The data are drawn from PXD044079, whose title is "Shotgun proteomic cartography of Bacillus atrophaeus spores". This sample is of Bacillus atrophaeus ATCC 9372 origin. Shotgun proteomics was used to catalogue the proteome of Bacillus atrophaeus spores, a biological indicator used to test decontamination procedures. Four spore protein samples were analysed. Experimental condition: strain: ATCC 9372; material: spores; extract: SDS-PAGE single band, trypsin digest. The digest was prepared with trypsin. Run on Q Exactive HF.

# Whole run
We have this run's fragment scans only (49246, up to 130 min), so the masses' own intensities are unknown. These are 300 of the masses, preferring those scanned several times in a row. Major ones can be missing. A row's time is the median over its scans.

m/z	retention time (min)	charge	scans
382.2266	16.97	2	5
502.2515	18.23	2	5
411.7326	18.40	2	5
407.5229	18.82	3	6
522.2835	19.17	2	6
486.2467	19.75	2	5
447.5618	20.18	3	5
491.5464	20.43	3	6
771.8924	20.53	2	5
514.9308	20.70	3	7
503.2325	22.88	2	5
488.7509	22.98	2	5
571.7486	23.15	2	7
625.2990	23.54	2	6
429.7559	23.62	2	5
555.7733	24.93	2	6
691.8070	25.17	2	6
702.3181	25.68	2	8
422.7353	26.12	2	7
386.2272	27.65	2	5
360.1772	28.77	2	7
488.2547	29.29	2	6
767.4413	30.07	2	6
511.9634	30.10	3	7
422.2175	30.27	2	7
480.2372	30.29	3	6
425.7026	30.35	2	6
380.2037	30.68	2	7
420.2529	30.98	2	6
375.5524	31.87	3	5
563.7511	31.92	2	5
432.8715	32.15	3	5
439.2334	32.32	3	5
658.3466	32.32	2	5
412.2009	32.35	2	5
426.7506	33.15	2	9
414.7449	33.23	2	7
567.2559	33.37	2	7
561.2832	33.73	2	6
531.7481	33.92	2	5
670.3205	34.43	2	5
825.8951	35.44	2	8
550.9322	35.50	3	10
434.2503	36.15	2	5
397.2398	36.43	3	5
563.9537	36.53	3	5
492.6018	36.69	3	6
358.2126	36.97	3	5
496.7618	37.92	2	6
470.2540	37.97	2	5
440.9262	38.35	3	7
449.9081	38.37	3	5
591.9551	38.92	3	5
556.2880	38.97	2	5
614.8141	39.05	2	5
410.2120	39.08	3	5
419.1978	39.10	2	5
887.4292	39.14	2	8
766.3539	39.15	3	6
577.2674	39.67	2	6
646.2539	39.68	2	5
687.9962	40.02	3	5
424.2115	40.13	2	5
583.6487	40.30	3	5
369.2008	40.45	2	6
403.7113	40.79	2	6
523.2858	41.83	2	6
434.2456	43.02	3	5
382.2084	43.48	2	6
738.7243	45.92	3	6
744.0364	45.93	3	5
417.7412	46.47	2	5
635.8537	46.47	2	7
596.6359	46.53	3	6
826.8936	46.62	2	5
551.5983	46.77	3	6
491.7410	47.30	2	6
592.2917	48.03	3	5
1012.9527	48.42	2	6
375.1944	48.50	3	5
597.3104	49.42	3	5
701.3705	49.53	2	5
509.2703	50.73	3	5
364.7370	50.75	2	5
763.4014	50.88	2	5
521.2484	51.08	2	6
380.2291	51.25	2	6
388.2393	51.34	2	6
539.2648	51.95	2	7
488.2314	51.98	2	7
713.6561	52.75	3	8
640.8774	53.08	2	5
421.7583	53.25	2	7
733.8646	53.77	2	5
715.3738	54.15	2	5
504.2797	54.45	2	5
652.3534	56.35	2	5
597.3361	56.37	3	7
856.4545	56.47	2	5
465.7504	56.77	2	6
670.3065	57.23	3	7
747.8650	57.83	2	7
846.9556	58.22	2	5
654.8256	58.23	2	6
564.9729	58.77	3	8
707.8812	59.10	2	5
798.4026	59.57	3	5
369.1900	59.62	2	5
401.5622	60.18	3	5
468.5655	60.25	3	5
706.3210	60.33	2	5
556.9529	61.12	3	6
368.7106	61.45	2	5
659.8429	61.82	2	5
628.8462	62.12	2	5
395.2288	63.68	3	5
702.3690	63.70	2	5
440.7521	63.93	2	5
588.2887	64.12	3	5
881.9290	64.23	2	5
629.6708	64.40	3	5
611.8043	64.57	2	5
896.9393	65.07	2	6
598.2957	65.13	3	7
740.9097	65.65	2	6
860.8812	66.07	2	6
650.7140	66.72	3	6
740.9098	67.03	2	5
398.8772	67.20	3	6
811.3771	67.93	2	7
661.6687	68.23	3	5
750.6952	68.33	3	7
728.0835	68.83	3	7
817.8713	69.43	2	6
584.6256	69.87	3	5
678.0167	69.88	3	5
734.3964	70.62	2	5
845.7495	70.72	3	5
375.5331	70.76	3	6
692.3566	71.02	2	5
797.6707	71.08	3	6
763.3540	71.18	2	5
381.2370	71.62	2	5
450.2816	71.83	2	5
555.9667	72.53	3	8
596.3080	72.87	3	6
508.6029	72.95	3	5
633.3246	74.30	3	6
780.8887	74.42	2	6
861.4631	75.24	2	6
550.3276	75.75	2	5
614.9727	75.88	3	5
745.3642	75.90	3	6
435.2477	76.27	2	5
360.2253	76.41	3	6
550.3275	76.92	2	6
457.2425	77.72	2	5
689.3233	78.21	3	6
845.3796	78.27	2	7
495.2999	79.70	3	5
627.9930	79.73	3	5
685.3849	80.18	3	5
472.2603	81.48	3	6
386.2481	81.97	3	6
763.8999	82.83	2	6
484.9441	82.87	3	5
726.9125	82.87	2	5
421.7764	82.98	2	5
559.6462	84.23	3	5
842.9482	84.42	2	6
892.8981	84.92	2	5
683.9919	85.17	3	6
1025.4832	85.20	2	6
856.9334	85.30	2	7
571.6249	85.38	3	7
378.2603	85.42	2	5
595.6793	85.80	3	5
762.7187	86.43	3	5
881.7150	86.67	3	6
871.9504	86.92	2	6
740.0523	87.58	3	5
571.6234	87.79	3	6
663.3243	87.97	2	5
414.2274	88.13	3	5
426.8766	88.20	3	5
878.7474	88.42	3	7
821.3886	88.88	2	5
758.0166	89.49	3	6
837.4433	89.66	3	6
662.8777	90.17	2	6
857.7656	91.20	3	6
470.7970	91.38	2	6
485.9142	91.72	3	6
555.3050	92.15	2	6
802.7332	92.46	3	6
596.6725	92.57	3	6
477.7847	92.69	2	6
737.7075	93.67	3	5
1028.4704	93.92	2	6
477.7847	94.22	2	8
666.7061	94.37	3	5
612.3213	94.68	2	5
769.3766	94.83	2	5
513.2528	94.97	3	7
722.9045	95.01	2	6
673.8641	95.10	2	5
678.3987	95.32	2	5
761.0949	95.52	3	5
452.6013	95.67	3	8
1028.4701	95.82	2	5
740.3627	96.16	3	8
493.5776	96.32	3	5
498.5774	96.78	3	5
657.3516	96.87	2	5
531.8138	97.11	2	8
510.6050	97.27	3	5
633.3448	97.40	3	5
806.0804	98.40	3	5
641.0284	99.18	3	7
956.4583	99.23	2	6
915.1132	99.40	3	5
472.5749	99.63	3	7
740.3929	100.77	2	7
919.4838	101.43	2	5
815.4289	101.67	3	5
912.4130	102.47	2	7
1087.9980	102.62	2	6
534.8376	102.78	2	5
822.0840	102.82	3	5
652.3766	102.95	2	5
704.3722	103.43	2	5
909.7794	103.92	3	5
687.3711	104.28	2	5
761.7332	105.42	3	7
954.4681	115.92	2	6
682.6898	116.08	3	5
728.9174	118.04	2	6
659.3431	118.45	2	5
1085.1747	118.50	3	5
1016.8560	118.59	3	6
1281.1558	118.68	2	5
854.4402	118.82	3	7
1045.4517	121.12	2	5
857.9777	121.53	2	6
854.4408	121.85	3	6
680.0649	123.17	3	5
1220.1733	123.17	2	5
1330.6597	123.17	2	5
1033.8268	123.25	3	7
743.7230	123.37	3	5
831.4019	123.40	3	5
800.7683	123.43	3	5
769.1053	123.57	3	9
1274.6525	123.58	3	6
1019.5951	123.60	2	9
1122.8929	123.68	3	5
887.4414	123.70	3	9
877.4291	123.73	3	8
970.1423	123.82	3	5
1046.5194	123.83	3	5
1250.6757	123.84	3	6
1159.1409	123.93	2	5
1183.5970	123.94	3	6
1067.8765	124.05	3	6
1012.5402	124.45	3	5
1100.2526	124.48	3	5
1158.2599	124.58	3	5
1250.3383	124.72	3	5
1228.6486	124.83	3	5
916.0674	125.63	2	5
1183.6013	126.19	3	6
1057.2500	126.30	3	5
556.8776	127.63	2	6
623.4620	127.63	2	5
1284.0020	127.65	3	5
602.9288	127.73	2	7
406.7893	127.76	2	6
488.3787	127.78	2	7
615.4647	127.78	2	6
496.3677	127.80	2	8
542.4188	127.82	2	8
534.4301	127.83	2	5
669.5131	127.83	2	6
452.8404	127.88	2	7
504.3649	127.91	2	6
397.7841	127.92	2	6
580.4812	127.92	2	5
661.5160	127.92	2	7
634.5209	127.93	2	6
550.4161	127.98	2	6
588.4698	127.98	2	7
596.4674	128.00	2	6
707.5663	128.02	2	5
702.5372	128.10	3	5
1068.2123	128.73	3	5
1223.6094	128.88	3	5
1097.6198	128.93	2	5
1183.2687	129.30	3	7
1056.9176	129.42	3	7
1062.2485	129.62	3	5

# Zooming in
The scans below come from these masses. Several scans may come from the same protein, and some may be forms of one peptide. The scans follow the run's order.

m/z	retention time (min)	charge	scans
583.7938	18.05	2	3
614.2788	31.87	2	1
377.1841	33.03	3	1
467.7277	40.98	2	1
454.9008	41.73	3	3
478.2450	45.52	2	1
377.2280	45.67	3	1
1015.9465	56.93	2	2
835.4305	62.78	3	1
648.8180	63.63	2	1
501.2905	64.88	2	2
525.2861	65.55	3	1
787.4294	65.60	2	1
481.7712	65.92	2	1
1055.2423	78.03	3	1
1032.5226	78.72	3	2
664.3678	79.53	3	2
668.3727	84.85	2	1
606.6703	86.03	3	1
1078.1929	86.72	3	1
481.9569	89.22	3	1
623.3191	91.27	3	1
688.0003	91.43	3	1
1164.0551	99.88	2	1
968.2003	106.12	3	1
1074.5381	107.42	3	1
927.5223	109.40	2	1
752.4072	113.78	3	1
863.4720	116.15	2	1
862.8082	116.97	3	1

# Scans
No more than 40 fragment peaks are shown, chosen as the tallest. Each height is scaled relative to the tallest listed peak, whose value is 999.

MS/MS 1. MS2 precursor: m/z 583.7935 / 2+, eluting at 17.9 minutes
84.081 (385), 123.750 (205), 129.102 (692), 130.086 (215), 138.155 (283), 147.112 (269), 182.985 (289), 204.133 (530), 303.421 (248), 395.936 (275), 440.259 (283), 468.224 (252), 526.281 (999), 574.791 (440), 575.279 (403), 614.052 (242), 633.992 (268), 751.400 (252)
Best candidate: unassigned

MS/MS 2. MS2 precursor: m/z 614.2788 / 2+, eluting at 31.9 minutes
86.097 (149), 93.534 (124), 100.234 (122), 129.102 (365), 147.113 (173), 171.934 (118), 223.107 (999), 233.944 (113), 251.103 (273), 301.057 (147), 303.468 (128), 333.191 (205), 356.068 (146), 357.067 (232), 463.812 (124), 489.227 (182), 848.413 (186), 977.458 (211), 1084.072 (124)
Best candidate: SYEEEKEWK - high
From: ABC transporter ATP-binding protein (BATR1942_00495, A0ABM5LT88)
Marked peaks: y1-H2O+ = 129.102 | y1+ = 147.113 | a2+ = 223.107 | b2+ = 251.103 | y2+ = 333.191 | y7++ = 489.227 | y6+ = 848.413 | y7+ = 977.458

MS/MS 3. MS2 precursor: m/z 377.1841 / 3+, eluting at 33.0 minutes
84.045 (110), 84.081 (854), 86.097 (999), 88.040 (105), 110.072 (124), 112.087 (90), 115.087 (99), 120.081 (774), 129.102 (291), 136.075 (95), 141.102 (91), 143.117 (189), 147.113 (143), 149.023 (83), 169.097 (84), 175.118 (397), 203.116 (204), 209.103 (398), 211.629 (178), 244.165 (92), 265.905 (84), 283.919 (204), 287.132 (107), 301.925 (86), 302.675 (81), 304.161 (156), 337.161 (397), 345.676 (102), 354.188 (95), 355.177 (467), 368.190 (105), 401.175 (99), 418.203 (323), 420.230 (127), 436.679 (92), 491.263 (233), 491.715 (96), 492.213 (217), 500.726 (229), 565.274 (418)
Best candidate: AHQIDFNER - high
From: Transcriptional regulator of stress (BATR1942_10700, A0ABM5LYW6)
Marked peaks: immonium E-H2O = 84.045 | immonium L/I = 86.097 | immonium D = 88.040 | immonium H = 110.072 | immonium R-NH3 = 112.087 | immonium F = 120.081 | y1+ = 175.118 | b2+ = 209.103 | y2-NH3+ = 287.132 | y2+ = 304.161 | b3+ = 337.161 | y3-NH3+ = 401.175 | y3+ = 418.203 | b5+ = 565.274

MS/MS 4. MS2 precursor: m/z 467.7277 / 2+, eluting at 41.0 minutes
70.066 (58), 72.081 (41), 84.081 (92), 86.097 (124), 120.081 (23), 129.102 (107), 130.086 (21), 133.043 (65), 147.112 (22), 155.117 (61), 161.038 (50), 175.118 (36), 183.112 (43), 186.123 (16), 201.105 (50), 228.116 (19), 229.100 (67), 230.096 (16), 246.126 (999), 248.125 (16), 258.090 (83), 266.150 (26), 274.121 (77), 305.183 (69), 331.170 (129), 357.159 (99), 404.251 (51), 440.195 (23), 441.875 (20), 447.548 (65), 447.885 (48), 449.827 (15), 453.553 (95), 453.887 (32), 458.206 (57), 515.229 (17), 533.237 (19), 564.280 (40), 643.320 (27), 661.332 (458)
Best candidate: C[Carbamidomethyl]IPC[Carbamidomethyl]VTGK - high
From: L-threonine 3-dehydrogenase (tdh, A0ABM5LWF4)
Marked peaks: immonium P = 70.066 | immonium V = 72.081 | immonium K-NH3 = 84.081 | immonium L/I = 86.097 | y1-H2O+ = 129.102 | y1-NH3+ = 130.086 | a1+ = 133.043 | y1+ = 147.112 | y2-H2O+ = 186.123 | int(PC[Carbamidomethyl]-CO) = 230.096 | a2+ = 246.126 | int(PC[Carbamidomethyl]) = 258.090 | b2+ = 274.121 | y3+ = 305.183 | y6++ = 331.170 | int(PC[Carbamidomethyl]V) = 357.159 | y4+ = 404.251 | int(PC[Carbamidomethyl]VT) = 458.206 | int(PC[Carbamidomethyl]VTG) = 515.229 | y5+ = 564.280 | y6-H2O+ = 643.320 | y6+ = 661.332

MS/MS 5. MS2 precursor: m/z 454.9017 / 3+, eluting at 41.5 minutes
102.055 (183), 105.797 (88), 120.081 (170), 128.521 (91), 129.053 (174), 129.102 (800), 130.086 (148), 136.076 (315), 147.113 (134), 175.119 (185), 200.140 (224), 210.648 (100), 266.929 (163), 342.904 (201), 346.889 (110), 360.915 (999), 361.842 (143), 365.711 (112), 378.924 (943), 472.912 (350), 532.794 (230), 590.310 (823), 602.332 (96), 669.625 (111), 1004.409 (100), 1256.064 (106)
Best candidate: unidentified

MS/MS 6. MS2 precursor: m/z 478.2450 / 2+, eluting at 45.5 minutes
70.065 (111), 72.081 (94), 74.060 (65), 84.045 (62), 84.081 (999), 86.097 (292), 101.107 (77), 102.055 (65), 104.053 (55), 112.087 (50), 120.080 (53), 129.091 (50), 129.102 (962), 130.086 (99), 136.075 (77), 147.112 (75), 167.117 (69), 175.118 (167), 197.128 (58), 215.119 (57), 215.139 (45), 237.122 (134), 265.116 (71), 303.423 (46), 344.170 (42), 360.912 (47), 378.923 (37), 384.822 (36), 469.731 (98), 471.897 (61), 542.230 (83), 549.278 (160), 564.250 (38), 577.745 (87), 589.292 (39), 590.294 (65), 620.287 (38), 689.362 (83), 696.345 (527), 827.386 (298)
Best candidate: KMFSTWR - high
From: L-threonine 3-dehydrogenase (tdh, A0ABM5LWF4)
Marked peaks: immonium T = 74.060 | immonium K-NH3 = 84.081 | a1+ = 101.107 | immonium M = 104.053 | immonium R-NH3 = 112.087 | immonium F = 120.080 | y1+ = 175.118 | y2-NH3+ = 344.170 | p-NH3++ = 469.731 | y4+ = 549.278 | y5+ = 696.345 | y6+ = 827.386

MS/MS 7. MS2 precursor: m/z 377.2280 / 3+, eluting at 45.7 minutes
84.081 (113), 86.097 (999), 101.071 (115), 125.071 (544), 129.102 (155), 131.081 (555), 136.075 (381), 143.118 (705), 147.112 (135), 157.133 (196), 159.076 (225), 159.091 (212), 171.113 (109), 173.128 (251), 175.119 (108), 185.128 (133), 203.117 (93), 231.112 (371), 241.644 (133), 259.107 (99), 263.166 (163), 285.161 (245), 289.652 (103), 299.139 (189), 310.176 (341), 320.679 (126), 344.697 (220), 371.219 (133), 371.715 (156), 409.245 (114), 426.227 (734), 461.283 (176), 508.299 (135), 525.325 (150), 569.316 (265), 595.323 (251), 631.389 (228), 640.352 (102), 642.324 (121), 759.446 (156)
Best candidate: GLTVQGITGRK - high
From: L-threonine 3-dehydrogenase (tdh, A0ABM5LWF4)
Marked peaks: immonium K-NH3 = 84.081 | immonium L/I = 86.097 | immonium Q = 101.071 | y1-H2O+ = 129.102 | a2+ = 143.118 | y1+ = 147.112 | b2+ = 171.113 | y7-NH3++ = 371.715 | y4+ = 461.283 | y6+ = 631.389 | y7+ = 759.446

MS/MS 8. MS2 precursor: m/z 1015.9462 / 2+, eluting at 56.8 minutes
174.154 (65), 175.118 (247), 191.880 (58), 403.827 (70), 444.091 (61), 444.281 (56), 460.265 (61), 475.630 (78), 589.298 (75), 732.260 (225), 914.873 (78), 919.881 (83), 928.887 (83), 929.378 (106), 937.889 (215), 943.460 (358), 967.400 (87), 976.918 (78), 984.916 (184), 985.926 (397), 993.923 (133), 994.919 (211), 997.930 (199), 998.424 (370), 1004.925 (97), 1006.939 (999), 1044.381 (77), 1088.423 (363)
Best candidate: no peptide assigned

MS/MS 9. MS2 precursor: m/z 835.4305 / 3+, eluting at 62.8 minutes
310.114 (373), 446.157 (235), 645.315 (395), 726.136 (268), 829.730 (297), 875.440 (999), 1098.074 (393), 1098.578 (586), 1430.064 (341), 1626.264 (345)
Best candidate: DGHPALREVAENVQLPASDTEKK - low
From: Peptide deformylase (def, A0ABN3Z844), if the peptide is right
Marked peaks: b3+ = 310.114 | b12++ = 645.315 | y8+ = 875.440 | y20++ = 1098.074 | y10-H2O+ = 1098.578

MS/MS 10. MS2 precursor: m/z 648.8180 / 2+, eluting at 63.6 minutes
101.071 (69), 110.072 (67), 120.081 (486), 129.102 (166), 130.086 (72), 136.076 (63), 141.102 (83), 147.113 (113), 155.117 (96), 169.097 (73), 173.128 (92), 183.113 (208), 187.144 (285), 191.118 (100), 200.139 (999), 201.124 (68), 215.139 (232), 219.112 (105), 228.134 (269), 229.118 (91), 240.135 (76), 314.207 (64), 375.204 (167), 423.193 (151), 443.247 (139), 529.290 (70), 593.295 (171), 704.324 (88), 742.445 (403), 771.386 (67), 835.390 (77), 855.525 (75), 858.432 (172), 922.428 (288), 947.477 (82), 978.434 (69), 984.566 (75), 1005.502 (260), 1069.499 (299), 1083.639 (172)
Best candidate: NLFSNQGIM[Oxidation]EK - high
From: Small ribosomal subunit protein bS16 (rpsP, A0ABM5LWE6)
Marked peaks: immonium Q = 101.071 | immonium F = 120.081 | y1-H2O+ = 129.102 | y1-NH3+ = 130.086 | y1+ = 147.113 | a2+ = 200.139 | b2+ = 228.134 | b3+ = 375.204 | y3+ = 423.193 | y5+ = 593.295 | b6+ = 704.324 | y7+ = 835.390 | y8-CH4SO+ = 858.432 | y8+ = 922.428 | y9-CH4SO+ = 1005.502 | y9+ = 1069.499

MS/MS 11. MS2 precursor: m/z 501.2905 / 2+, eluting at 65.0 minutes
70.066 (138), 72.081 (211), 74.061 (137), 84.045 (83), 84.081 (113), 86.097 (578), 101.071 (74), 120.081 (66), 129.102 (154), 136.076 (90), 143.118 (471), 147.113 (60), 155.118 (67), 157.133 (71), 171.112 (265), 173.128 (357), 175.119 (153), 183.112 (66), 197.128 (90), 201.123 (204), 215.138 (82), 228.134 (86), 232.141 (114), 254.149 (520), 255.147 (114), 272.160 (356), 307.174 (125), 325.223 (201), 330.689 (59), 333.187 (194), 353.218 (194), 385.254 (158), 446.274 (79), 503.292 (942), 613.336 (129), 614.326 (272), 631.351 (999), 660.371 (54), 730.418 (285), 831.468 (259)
Against scan 7, the neutral mass is about 128.10 Da lighter. Shared peaks include scan 7's b2+. Moved by the same mass: scan 7's y4+ to 333.187 (y3+ here), y6+ to 503.292 (y5+ here), y7+ to 631.351 (y6+ here).
Best candidate: GLTVQGITGR - high
From: L-threonine 3-dehydrogenase (tdh, A0ABM5LWF4)
Marked peaks: immonium V = 72.081 | immonium T = 74.061 | immonium Q-NH3 = 84.045 | immonium L/I = 86.097 | immonium Q = 101.071 | a2+ = 143.118 | b2+ = 171.112 | int(TV-CO) = 173.128 | y1+ = 175.119 | int(TV-H2O) = 183.112 | int(LT-H2O) = 197.128 | int(TV) = 201.123 | int(LT) = 215.138 | int(VQ) = 228.134 | y2+ = 232.141 | b3-H2O+ = 254.149 | b3+ = 272.160 | y6-H2O++ = 307.174 | y3+ = 333.187 | b4-H2O+ = 353.218 | y4+ = 446.274 | y5+ = 503.292 | y6-H2O+ = 613.336 | y6-NH3+ = 614.326 | y6+ = 631.351 | y7+ = 730.418 | y8+ = 831.468

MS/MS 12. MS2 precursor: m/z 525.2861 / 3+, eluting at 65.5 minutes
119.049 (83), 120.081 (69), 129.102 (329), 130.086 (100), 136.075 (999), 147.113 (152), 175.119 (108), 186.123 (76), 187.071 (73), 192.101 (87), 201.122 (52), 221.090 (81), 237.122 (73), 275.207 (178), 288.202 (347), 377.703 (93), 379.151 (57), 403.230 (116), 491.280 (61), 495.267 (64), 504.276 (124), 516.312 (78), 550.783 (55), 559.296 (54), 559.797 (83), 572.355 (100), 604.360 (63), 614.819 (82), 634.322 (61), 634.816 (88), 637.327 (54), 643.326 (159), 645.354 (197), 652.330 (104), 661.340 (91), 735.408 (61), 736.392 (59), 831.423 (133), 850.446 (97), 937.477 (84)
Best candidate: VKATTLEGEEIDIR - fairly high
From: Peptide deformylase (def, A0ABN3Z844)
Marked peaks: y1+ = 175.119 | y2+ = 288.202 | y3+ = 403.230 | y4+ = 516.312 | b12-H2O++ = 634.816 | y5+ = 645.354 | y7+ = 831.423

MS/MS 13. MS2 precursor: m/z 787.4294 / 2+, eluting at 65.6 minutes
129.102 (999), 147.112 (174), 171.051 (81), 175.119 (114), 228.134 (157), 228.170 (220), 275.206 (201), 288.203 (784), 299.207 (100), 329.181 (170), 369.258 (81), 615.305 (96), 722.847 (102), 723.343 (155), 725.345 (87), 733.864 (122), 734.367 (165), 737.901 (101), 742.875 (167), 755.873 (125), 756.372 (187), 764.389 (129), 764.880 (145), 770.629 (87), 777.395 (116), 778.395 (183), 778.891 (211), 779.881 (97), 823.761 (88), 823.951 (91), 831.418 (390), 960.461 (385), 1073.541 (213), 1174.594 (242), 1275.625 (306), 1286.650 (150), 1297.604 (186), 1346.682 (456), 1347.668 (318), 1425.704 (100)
The same neutral mass as scan 12, in a different charge state and at about the same time. Recurring here: that scan's y1+, y2+ and y7+.
Best candidate: VKATTLEGEEIDIR - high
From: Peptide deformylase (def, A0ABN3Z844)
Marked peaks: y1+ = 175.119 | b2+ = 228.170 | y2+ = 288.203 | b3+ = 299.207 | y7+ = 831.418 | y8+ = 960.461 | y9+ = 1073.541 | y10+ = 1174.594 | b12+ = 1286.650 | y12+ = 1346.682

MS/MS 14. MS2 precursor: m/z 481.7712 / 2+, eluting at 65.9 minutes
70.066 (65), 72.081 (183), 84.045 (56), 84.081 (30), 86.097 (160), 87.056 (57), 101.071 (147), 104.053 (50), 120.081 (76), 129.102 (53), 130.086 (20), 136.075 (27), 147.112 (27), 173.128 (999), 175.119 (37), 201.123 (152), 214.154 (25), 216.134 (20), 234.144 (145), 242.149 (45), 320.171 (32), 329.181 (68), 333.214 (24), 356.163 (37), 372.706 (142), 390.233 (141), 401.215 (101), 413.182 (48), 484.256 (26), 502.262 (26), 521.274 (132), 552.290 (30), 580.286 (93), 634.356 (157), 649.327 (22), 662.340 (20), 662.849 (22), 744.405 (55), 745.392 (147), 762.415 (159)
Best candidate: SIQLMGVSK - high
From: GlcU (BATR1942_20670, A0ABM5M4G6)
Marked peaks: immonium V = 72.081 | immonium Q-NH3 = 84.045 | immonium K-NH3 = 84.081 | immonium L/I = 86.097 | immonium Q = 101.071 | immonium M = 104.053 | y1-H2O+ = 129.102 | y1-NH3+ = 130.086 | y1+ = 147.112 | a2+ = 173.128 | b2+ = 201.123 | int(IQ-CO) = 214.154 | y2-H2O+ = 216.134 | y2+ = 234.144 | int(IQ) = 242.149 | b3+ = 329.181 | y3+ = 333.214 | y7-H2O++ = 372.706 | y4+ = 390.233 | y5+ = 521.274 | y6+ = 634.356 | y7-H2O+ = 744.405 | y7-NH3+ = 745.392 | y7+ = 762.415
Further peaks fit a co-eluting peptide: RYPYVNFTPER/3 at m/z 481.25, with y1+ = 175.119 | b2+ = 320.171 | y3+ = 401.215 | y4+ = 502.262 | b4+ = 580.286 | y5+ = 649.327

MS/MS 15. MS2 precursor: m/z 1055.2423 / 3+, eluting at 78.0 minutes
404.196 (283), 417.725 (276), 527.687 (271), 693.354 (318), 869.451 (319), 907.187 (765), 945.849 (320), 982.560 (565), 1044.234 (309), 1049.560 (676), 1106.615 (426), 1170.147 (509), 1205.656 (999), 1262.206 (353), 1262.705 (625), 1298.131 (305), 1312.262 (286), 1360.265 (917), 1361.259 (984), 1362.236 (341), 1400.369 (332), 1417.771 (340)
Best candidate: NSQDPVLAEQHQLRPGVGLAAPQININKR - low
From: Peptide deformylase (def, A0ABN3Z844), if the peptide is right
Marked peaks: y8+ = 982.560 | p-NH3+++ = 1049.560 | y21++ = 1170.147 | y22++ = 1205.656 | y23++ = 1262.206 | y23++ isotope = 1262.705 | y25++ = 1360.265 | y26++ = 1417.771

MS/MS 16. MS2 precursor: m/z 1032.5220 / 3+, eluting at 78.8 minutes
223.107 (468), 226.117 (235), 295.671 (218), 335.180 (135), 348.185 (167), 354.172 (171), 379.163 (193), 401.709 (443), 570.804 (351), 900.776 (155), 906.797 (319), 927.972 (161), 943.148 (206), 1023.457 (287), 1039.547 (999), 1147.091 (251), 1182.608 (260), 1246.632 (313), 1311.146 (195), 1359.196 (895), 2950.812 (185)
Best candidate: SYQPQQASQPQPQSISSIPAGIPDGTTRR - fairly high
From: Rok (BATR1942_04885, A0ABN3Z7Q7)
Marked peaks: a2+ = 223.107 | int(QP) = 226.117 | y5++ = 295.671 | int(QPQ) = 354.172 | b3+ = 379.163 | y7++ = 401.709 | y11++ = 570.804 | y20++ = 1039.547 | y22++ = 1147.091 | y23++ = 1182.608 | y24++ = 1246.632 | y26++ = 1359.196

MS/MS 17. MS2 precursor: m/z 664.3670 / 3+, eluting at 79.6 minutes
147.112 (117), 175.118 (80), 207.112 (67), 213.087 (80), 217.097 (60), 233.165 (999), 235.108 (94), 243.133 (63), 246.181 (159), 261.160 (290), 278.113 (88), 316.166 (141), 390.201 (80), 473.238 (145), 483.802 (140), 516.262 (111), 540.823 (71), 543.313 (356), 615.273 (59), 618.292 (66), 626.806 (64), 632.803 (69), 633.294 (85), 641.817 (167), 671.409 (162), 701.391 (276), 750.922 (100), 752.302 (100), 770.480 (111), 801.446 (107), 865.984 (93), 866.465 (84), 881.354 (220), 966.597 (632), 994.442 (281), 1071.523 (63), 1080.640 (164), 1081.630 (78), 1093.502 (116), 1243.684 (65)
Best candidate: FIETVGTYNPVVKPAEVK - high
From: Small ribosomal subunit protein bS16 (rpsP, A0ABM5LWE6)
Marked peaks: y1+ = 147.112 | a2+ = 233.165 | int(IE) = 243.133 | y2+ = 246.181 | b2+ = 261.160 | int(YN) = 278.113 | b3+ = 390.201 | b4-H2O+ = 473.238 | y9++ = 483.802 | y10++ = 540.823 | y5+ = 543.313 | y6+ = 671.409 | y13++ = 701.391 | y14++ = 750.922 | y7+ = 770.480 | y15++ = 801.446 | y9+ = 966.597 | y10+ = 1080.640

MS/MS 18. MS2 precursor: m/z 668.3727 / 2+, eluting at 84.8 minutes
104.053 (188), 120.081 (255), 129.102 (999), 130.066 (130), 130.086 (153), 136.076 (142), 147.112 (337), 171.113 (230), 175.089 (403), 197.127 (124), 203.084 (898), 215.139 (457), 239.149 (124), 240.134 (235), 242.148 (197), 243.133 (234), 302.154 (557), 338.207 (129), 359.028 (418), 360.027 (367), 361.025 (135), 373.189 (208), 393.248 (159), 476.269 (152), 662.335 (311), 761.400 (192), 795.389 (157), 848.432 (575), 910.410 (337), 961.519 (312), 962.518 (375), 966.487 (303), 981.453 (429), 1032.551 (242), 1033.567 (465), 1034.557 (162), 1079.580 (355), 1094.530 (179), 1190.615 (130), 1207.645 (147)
Best candidate: KQLAEMIEFVK - high
From: Peptide deformylase (def, A0ABN3Z844)
Marked peaks: immonium M = 104.053 | immonium F = 120.081 | y1-H2O+ = 129.102 | y1-NH3+ = 130.086 | y1+ = 147.112 | b2-H2O+ = 239.149 | b2-NH3+ = 240.134 | y3+ = 393.248 | y8+ = 966.487 | y9+ = 1079.580 | y10-NH3+ = 1190.615 | y10+ = 1207.645
Further peaks fit a co-eluting peptide: EIIADYEQDLK/2 at m/z 668.83, with b2+ = 243.133 | y6+ = 795.389 | y7+ = 910.410 | y8+ = 981.453 | y9+ = 1094.530

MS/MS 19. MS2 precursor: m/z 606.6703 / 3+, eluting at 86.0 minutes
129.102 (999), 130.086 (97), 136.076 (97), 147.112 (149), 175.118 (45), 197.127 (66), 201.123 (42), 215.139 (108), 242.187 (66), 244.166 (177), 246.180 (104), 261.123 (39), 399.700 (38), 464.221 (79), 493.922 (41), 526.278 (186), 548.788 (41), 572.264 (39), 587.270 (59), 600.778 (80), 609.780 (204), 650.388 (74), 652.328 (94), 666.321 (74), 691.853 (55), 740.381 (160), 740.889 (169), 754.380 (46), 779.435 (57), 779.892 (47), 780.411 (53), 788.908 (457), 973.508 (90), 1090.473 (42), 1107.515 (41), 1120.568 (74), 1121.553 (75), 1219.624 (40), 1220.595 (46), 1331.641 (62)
Best candidate: IKPPYVFGHEFSGIVK - high
From: L-threonine 3-dehydrogenase (tdh, A0ABM5LWF4)
Marked peaks: y1-H2O+ = 129.102 | y1-NH3+ = 130.086 | immonium Y = 136.076 | y1+ = 147.112 | b2+ = 242.187 | y2+ = 246.180 | y13+++ = 493.922 | y14+++ = 526.278 | y6+ = 650.388 | y12++ = 691.853 | y13++ = 740.381 | y13++ isotope = 740.889 | y7+ = 779.435 | y14-H2O++ = 779.892 | y14-NH3++ = 780.411 | y14++ = 788.908 | y9+ = 973.508 | y10+ = 1120.568 | y11+ = 1219.624

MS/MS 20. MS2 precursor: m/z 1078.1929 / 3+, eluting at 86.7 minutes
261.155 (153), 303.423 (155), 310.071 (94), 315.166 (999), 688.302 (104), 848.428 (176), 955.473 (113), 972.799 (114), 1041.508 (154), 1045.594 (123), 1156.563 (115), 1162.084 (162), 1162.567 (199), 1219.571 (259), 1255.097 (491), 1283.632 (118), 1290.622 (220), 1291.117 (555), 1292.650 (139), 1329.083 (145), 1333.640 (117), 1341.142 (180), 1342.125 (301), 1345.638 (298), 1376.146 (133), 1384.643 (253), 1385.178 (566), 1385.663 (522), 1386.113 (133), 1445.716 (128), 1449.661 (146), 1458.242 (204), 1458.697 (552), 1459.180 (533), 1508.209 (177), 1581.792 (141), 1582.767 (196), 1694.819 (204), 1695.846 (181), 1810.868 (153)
Best candidate: unidentified

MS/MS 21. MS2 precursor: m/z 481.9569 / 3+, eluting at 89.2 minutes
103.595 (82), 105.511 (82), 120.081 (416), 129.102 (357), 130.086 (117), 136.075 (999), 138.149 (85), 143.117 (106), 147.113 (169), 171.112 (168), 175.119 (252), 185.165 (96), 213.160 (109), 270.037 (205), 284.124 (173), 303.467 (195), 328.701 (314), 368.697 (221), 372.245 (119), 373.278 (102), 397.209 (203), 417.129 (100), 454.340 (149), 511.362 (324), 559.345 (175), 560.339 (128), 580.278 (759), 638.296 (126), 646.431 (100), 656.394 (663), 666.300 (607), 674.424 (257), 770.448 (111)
Best candidate: KLVIGYNPGELLK - high
From: Transcriptional regulator of stress (BATR1942_10700, A0ABM5LYW6)
Marked peaks: y1-H2O+ = 129.102 | y1-NH3+ = 130.086 | immonium Y = 136.075 | int(IG-CO) = 143.117 | y1+ = 147.113 | int(IG) = 171.112 | int(LV-CO) = 185.165 | int(LV) = 213.160 | int(PGE) = 284.124 | y6++ = 328.701 | y3+ = 373.278 | int(PGEL) = 397.209 | b4+ = 454.340 | b5+ = 511.362 | y5+ = 559.345 | a6+ = 646.431 | y6+ = 656.394 | b6+ = 674.424 | y7+ = 770.448

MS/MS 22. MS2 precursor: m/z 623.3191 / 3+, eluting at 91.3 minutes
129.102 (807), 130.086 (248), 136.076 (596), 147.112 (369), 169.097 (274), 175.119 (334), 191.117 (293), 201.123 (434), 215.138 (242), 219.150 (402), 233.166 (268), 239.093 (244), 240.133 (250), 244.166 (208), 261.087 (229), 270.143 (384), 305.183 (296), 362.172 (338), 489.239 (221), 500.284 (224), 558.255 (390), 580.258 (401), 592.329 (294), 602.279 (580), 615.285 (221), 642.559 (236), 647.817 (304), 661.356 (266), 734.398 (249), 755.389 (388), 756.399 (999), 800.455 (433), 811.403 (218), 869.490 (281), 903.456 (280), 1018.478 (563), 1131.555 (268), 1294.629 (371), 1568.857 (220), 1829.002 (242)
Best candidate: VFDLVYLDEQQGDKAK - fairly high
From: YabP (BATR1942_18910, A0ABN3ZF95)
Marked peaks: y1-H2O+ = 129.102 | y1-NH3+ = 130.086 | immonium Y = 136.076 | y1+ = 147.112 | y2-NH3+ = 201.123 | a2+ = 219.150 | b3+ = 362.172 | y5-H2O+ = 500.284 | y11++ = 647.817 | y7-H2O+ = 756.399 | y14++ = 811.403 | y8+ = 903.456 | y9+ = 1018.478 | y10+ = 1131.555 | y11+ = 1294.629

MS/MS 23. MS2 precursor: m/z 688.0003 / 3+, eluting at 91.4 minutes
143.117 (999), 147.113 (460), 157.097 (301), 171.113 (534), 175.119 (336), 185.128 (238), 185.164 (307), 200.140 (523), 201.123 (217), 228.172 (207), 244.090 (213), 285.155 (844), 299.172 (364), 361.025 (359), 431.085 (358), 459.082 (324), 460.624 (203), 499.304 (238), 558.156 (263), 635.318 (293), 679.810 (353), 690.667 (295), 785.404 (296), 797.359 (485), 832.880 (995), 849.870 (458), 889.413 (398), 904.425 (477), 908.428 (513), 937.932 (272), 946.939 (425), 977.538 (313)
Best candidate: AVNLAAQDFSHC[Carbamidomethyl]LGAMSAAK - fairly high
From: Cysteine desulfurase (BATR1942_12530, A0ABM5M027)
Marked peaks: a2+ = 143.117 | y1+ = 147.113 | b2+ = 171.113 | int(LA) = 185.128 | y2-H2O+ = 200.140 | y2-NH3+ = 201.123 | int(QD) = 244.090 | b3+ = 285.155 | int(NLA) = 299.172 | y7+ = 635.318 | y15++ = 797.359 | y16++ = 832.880 | y17++ = 889.413 | y9+ = 908.428 | y18-NH3++ = 937.932

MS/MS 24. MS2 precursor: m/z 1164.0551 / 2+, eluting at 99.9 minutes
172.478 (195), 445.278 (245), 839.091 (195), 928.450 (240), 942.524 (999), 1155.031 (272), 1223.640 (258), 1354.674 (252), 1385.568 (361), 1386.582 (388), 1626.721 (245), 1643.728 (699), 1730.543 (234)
Best candidate: GEGIDLVC[Carbamidomethyl]EMSGHPSAIEQGLK - fairly high
From: L-threonine 3-dehydrogenase (tdh, A0ABM5LWF4)
Marked peaks: y4+ = 445.278 | y17++ = 928.450 | y9+ = 942.524 | p-H2O++ = 1155.031 | y12+ = 1223.640 | y13+ = 1354.674 | b13+ = 1385.568 | b13+ isotope = 1386.582 | y15-NH3+ = 1626.721 | y15+ = 1643.728

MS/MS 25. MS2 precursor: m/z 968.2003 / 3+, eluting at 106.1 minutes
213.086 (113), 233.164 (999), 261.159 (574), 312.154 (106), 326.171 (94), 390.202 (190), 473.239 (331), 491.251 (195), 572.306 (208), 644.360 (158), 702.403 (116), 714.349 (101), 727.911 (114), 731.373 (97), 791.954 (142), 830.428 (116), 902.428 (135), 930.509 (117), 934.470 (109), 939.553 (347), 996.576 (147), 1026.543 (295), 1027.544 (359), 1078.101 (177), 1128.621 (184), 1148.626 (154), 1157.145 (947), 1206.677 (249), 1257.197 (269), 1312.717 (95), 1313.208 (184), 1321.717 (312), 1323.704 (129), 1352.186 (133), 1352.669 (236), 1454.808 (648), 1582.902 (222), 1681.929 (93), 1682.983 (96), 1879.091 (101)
Against scan 17, the neutral mass is about 911.50 Da heavier. Shared peaks include that scan's b2+ and b3+. Moved by the same mass, divided by the ion's charge: that scan's y5+ to 1454.808 (y13+ here), y6+ to 1582.902 (y14+ here), y9++ to 939.553 (y17++ here), y10++ to 996.576 (y18++ here), y13++ to 1157.145 (y21++ here).
Best candidate: FIETVGTYNPVVKPAEVKIDEELALK - fairly high
From: Small ribosomal subunit protein bS16 (rpsP, A0ABM5LWE6)
Marked peaks: a2+ = 233.164 | b2+ = 261.159 | b3+ = 390.202 | b4-H2O+ = 473.239 | b4+ = 491.251 | b5-H2O+ = 572.306 | y6+ = 702.403 | y13++ = 727.911 | y14++ = 791.954 | y8+ = 930.509 | y17++ = 939.553 | y18++ = 996.576 | y19++ = 1078.101 | y20++ = 1128.621 | y21-NH3++ = 1148.626 | y21++ = 1157.145 | y22++ = 1206.677 | y23++ = 1257.197 | y24-H2O++ = 1312.717 | b24-H2O++ = 1313.208 | y24++ = 1321.717 | y13+ = 1454.808 | y14+ = 1582.902

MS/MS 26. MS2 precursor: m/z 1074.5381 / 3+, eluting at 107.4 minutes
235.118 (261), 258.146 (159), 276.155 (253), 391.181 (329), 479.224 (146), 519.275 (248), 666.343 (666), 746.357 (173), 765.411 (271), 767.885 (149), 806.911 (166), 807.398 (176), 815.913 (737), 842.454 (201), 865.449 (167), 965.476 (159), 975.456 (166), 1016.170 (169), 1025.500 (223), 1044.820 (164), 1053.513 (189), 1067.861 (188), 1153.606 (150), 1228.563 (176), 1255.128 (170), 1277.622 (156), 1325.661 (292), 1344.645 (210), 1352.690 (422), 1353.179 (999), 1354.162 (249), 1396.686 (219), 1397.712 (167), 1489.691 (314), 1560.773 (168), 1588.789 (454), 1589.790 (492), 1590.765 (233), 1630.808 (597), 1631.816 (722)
Best candidate: WGQKSGLVM[Oxidation]LLPHGYEGQGPEHSSGRIER - very low
Marked peaks: b15++ = 842.454 | y19++ = 1053.513 | y12+ = 1352.690 | y25-NH3++ = 1353.179

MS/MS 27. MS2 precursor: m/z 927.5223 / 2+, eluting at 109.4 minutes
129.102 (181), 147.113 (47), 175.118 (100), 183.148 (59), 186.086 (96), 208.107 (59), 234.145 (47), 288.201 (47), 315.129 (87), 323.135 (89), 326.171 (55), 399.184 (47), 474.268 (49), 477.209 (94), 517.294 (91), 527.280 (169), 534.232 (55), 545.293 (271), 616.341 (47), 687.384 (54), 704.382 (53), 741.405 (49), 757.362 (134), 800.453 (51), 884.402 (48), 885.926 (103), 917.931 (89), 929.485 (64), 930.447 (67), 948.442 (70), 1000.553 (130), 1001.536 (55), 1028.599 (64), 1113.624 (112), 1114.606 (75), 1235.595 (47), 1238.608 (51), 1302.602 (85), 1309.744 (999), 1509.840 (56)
Best candidate: KSESLPVLAELAAQEIR - high
From: Rok (BATR1942_04885, A0ABN3Z7Q7)
Marked peaks: y1+ = 175.118 | y2+ = 288.201 | a5+ = 517.294 | b5-H2O+ = 527.280 | b5+ = 545.293 | y5+ = 616.341 | y6+ = 687.384 | b7+ = 741.405 | y7+ = 800.453 | y9+ = 1000.553 | y10+ = 1113.624 | b13+ = 1309.744 | y14+ = 1509.840

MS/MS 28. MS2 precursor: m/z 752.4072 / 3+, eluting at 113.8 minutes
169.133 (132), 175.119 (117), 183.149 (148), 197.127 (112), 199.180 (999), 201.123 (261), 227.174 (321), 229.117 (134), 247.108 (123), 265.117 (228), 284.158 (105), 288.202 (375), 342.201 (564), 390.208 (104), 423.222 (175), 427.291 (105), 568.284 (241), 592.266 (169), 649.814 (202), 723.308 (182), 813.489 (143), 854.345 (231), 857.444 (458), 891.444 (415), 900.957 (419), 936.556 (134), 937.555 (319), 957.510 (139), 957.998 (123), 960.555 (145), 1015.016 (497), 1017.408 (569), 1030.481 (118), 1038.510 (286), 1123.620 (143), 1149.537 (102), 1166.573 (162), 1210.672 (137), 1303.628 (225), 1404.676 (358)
Best candidate: LLDISPVITHQFPLEEFEK - high
From: L-threonine 3-dehydrogenase (tdh, A0ABM5LWF4)
Marked peaks: int(PV-CO) = 169.133 | int(PV) = 197.127 | a2+ = 199.180 | int(IS) = 201.123 | b2+ = 227.174 | int(LD) = 229.117 | int(SPV) = 284.158 | b3+ = 342.201 | y3+ = 423.222 | y14++ = 857.444 | y7+ = 891.444 | y15++ = 900.957 | y16++ = 957.510 | y17++ = 1015.016 | y8+ = 1038.510 | y9-NH3+ = 1149.537 | y9+ = 1166.573 | y10+ = 1303.628 | y11+ = 1404.676

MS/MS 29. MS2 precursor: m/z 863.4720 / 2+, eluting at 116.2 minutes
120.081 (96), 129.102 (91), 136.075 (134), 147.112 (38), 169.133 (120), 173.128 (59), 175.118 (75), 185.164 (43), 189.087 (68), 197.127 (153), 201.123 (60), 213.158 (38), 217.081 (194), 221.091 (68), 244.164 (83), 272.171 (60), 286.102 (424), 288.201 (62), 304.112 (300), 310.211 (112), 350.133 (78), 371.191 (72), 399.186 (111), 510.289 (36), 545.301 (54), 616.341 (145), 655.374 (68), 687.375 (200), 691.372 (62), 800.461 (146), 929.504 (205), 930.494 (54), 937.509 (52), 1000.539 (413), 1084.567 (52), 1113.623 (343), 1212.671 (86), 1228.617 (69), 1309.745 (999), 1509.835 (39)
Relative to scan 27, the neutral mass is about 128.10 Da lighter. The peaks in common include that scan's y1+, y2+, y5+, y6+, y7+, y9+ and y10+.
Best candidate: SESLPVLAELAAQEIR - high
From: Rok (BATR1942_04885, A0ABN3Z7Q7)
Marked peaks: int(PV-CO) = 169.133 | int(SL-CO) = 173.128 | y1+ = 175.118 | int(VL-CO) = 185.164 | a2+ = 189.087 | int(PV) = 197.127 | int(SL) = 201.123 | int(VL) = 213.158 | b2+ = 217.081 | b3-H2O+ = 286.102 | y2+ = 288.201 | b3+ = 304.112 | int(LPV) = 310.211 | int(QEI) = 371.191 | b4-H2O+ = 399.186 | int(PVLAE) = 510.289 | y4+ = 545.301 | y5+ = 616.341 | y12++ = 655.374 | y6+ = 687.375 | y7+ = 800.461 | y8+ = 929.504 | y9+ = 1000.539 | y10+ = 1113.623 | y12+ = 1309.745

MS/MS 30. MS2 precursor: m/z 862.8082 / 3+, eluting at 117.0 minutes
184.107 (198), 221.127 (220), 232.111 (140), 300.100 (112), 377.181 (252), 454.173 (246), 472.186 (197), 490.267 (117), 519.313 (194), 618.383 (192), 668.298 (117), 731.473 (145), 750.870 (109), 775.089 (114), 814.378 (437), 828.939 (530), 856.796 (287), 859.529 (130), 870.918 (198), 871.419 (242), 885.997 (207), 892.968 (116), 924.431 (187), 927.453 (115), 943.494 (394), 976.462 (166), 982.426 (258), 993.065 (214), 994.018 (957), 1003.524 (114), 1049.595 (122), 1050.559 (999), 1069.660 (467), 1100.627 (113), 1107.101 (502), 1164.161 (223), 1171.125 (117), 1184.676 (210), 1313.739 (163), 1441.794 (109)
Best candidate: QMGATLTISIEKEDPLQIVSALTK - fairly high
From: L-threonine 3-dehydrogenase (tdh, A0ABM5LWF4)
Marked peaks: a2+ = 232.111 | b3-NH3+ = 300.100 | b5-NH3+ = 472.186 | y5+ = 519.313 | y6+ = 618.383 | y7+ = 731.473 | b14-NH3++ = 750.870 | p-H2O+++ = 856.796 | y8+ = 859.529 | y16++ = 885.997 | y18++ = 993.065 | y19++ = 1049.595 | y10+ = 1069.660 | y22++ = 1164.161 | y11+ = 1184.676 | y12+ = 1313.739

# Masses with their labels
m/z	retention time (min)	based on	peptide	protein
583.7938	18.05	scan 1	no label	-
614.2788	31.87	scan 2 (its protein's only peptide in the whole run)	SYEEEKEWK	ABC transporter ATP-binding protein (A0ABM5LT88) (rests on one peptide)
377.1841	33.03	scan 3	AHQIDFNER	Transcriptional regulator of stress (A0ABM5LYW6)
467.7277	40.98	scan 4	C[Carbamidomethyl]IPC[Carbamidomethyl]VTGK	tdh
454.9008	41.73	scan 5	no label	-
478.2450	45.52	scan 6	KMFSTWR	tdh
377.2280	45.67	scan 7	GLTVQGITGRK	tdh
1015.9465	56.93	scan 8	no label	-
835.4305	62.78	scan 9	DGHPALREVAENVQLPASDTEKK (uncertain)	def, if the peptide is right
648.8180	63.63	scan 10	NLFSNQGIM[Oxidation]EK	rpsP
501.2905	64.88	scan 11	GLTVQGITGR	tdh
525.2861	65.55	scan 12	VKATTLEGEEIDIR	def
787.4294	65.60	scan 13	VKATTLEGEEIDIR	def
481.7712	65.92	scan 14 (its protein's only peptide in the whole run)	SIQLMGVSK	GlcU (A0ABM5M4G6) (rests on one peptide)
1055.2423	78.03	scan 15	NSQDPVLAEQHQLRPGVGLAAPQININKR (uncertain)	def, if the peptide is right
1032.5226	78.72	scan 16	SYQPQQASQPQPQSISSIPAGIPDGTTRR	Rok (A0ABN3Z7Q7)
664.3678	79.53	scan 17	FIETVGTYNPVVKPAEVK	rpsP
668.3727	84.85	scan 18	KQLAEMIEFVK	def
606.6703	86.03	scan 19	IKPPYVFGHEFSGIVK	tdh
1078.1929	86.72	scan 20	no label	-
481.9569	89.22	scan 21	KLVIGYNPGELLK	Transcriptional regulator of stress (A0ABM5LYW6)
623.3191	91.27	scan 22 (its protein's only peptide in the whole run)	VFDLVYLDEQQGDKAK	YabP (A0ABN3ZF95) (rests on one peptide)
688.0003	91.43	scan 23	AVNLAAQDFSHC[Carbamidomethyl]LGAMSAAK	Cysteine desulfurase (A0ABM5M027)
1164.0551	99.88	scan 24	GEGIDLVC[Carbamidomethyl]EMSGHPSAIEQGLK	tdh
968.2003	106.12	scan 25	FIETVGTYNPVVKPAEVKIDEELALK	rpsP
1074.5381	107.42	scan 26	WGQKSGLVM[Oxidation]LLPHGYEGQGPEHSSGRIER (only a guess)	-
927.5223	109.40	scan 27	KSESLPVLAELAAQEIR	Rok (A0ABN3Z7Q7)
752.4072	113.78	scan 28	LLDISPVITHQFPLEEFEK	tdh
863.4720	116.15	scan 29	SESLPVLAELAAQEIR	Rok (A0ABN3Z7Q7)
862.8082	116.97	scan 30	QMGATLTISIEKEDPLQIVSALTK	tdh

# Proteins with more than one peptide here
- Scans 3 and 21: 2 peptides of Transcriptional regulator of stress (BATR1942_10700, A0ABM5LYW6). These scans cover residues 24-32 and 102-114 of its 126 residues.
- Scans 4, 6, 7, 11, 19, 24, 28 and 30: 8 peptides of L-threonine 3-dehydrogenase (tdh, A0ABM5LWF4). These scans cover residues 60-75, 101-108, 211-256, 286-302 and 312-330 of its 347 residues.
- Scans 10, 17 and 25: 3 peptides of Small ribosomal subunit protein bS16 (rpsP, A0ABM5LWE6). These scans cover residues 33-58 and 72-82 of its 90 residues.
- Scans 12, 13 and 18: 2 peptides of Peptide deformylase (def, A0ABN3Z844). These scans cover residues 32-42 and 129-142 of its 184 residues. Scans 9 and 15 may belong here too.
- Scans 16, 27 and 29: 3 peptides of Rok (BATR1942_04885, A0ABN3Z7Q7). These scans cover residues 59-104 of its 191 residues.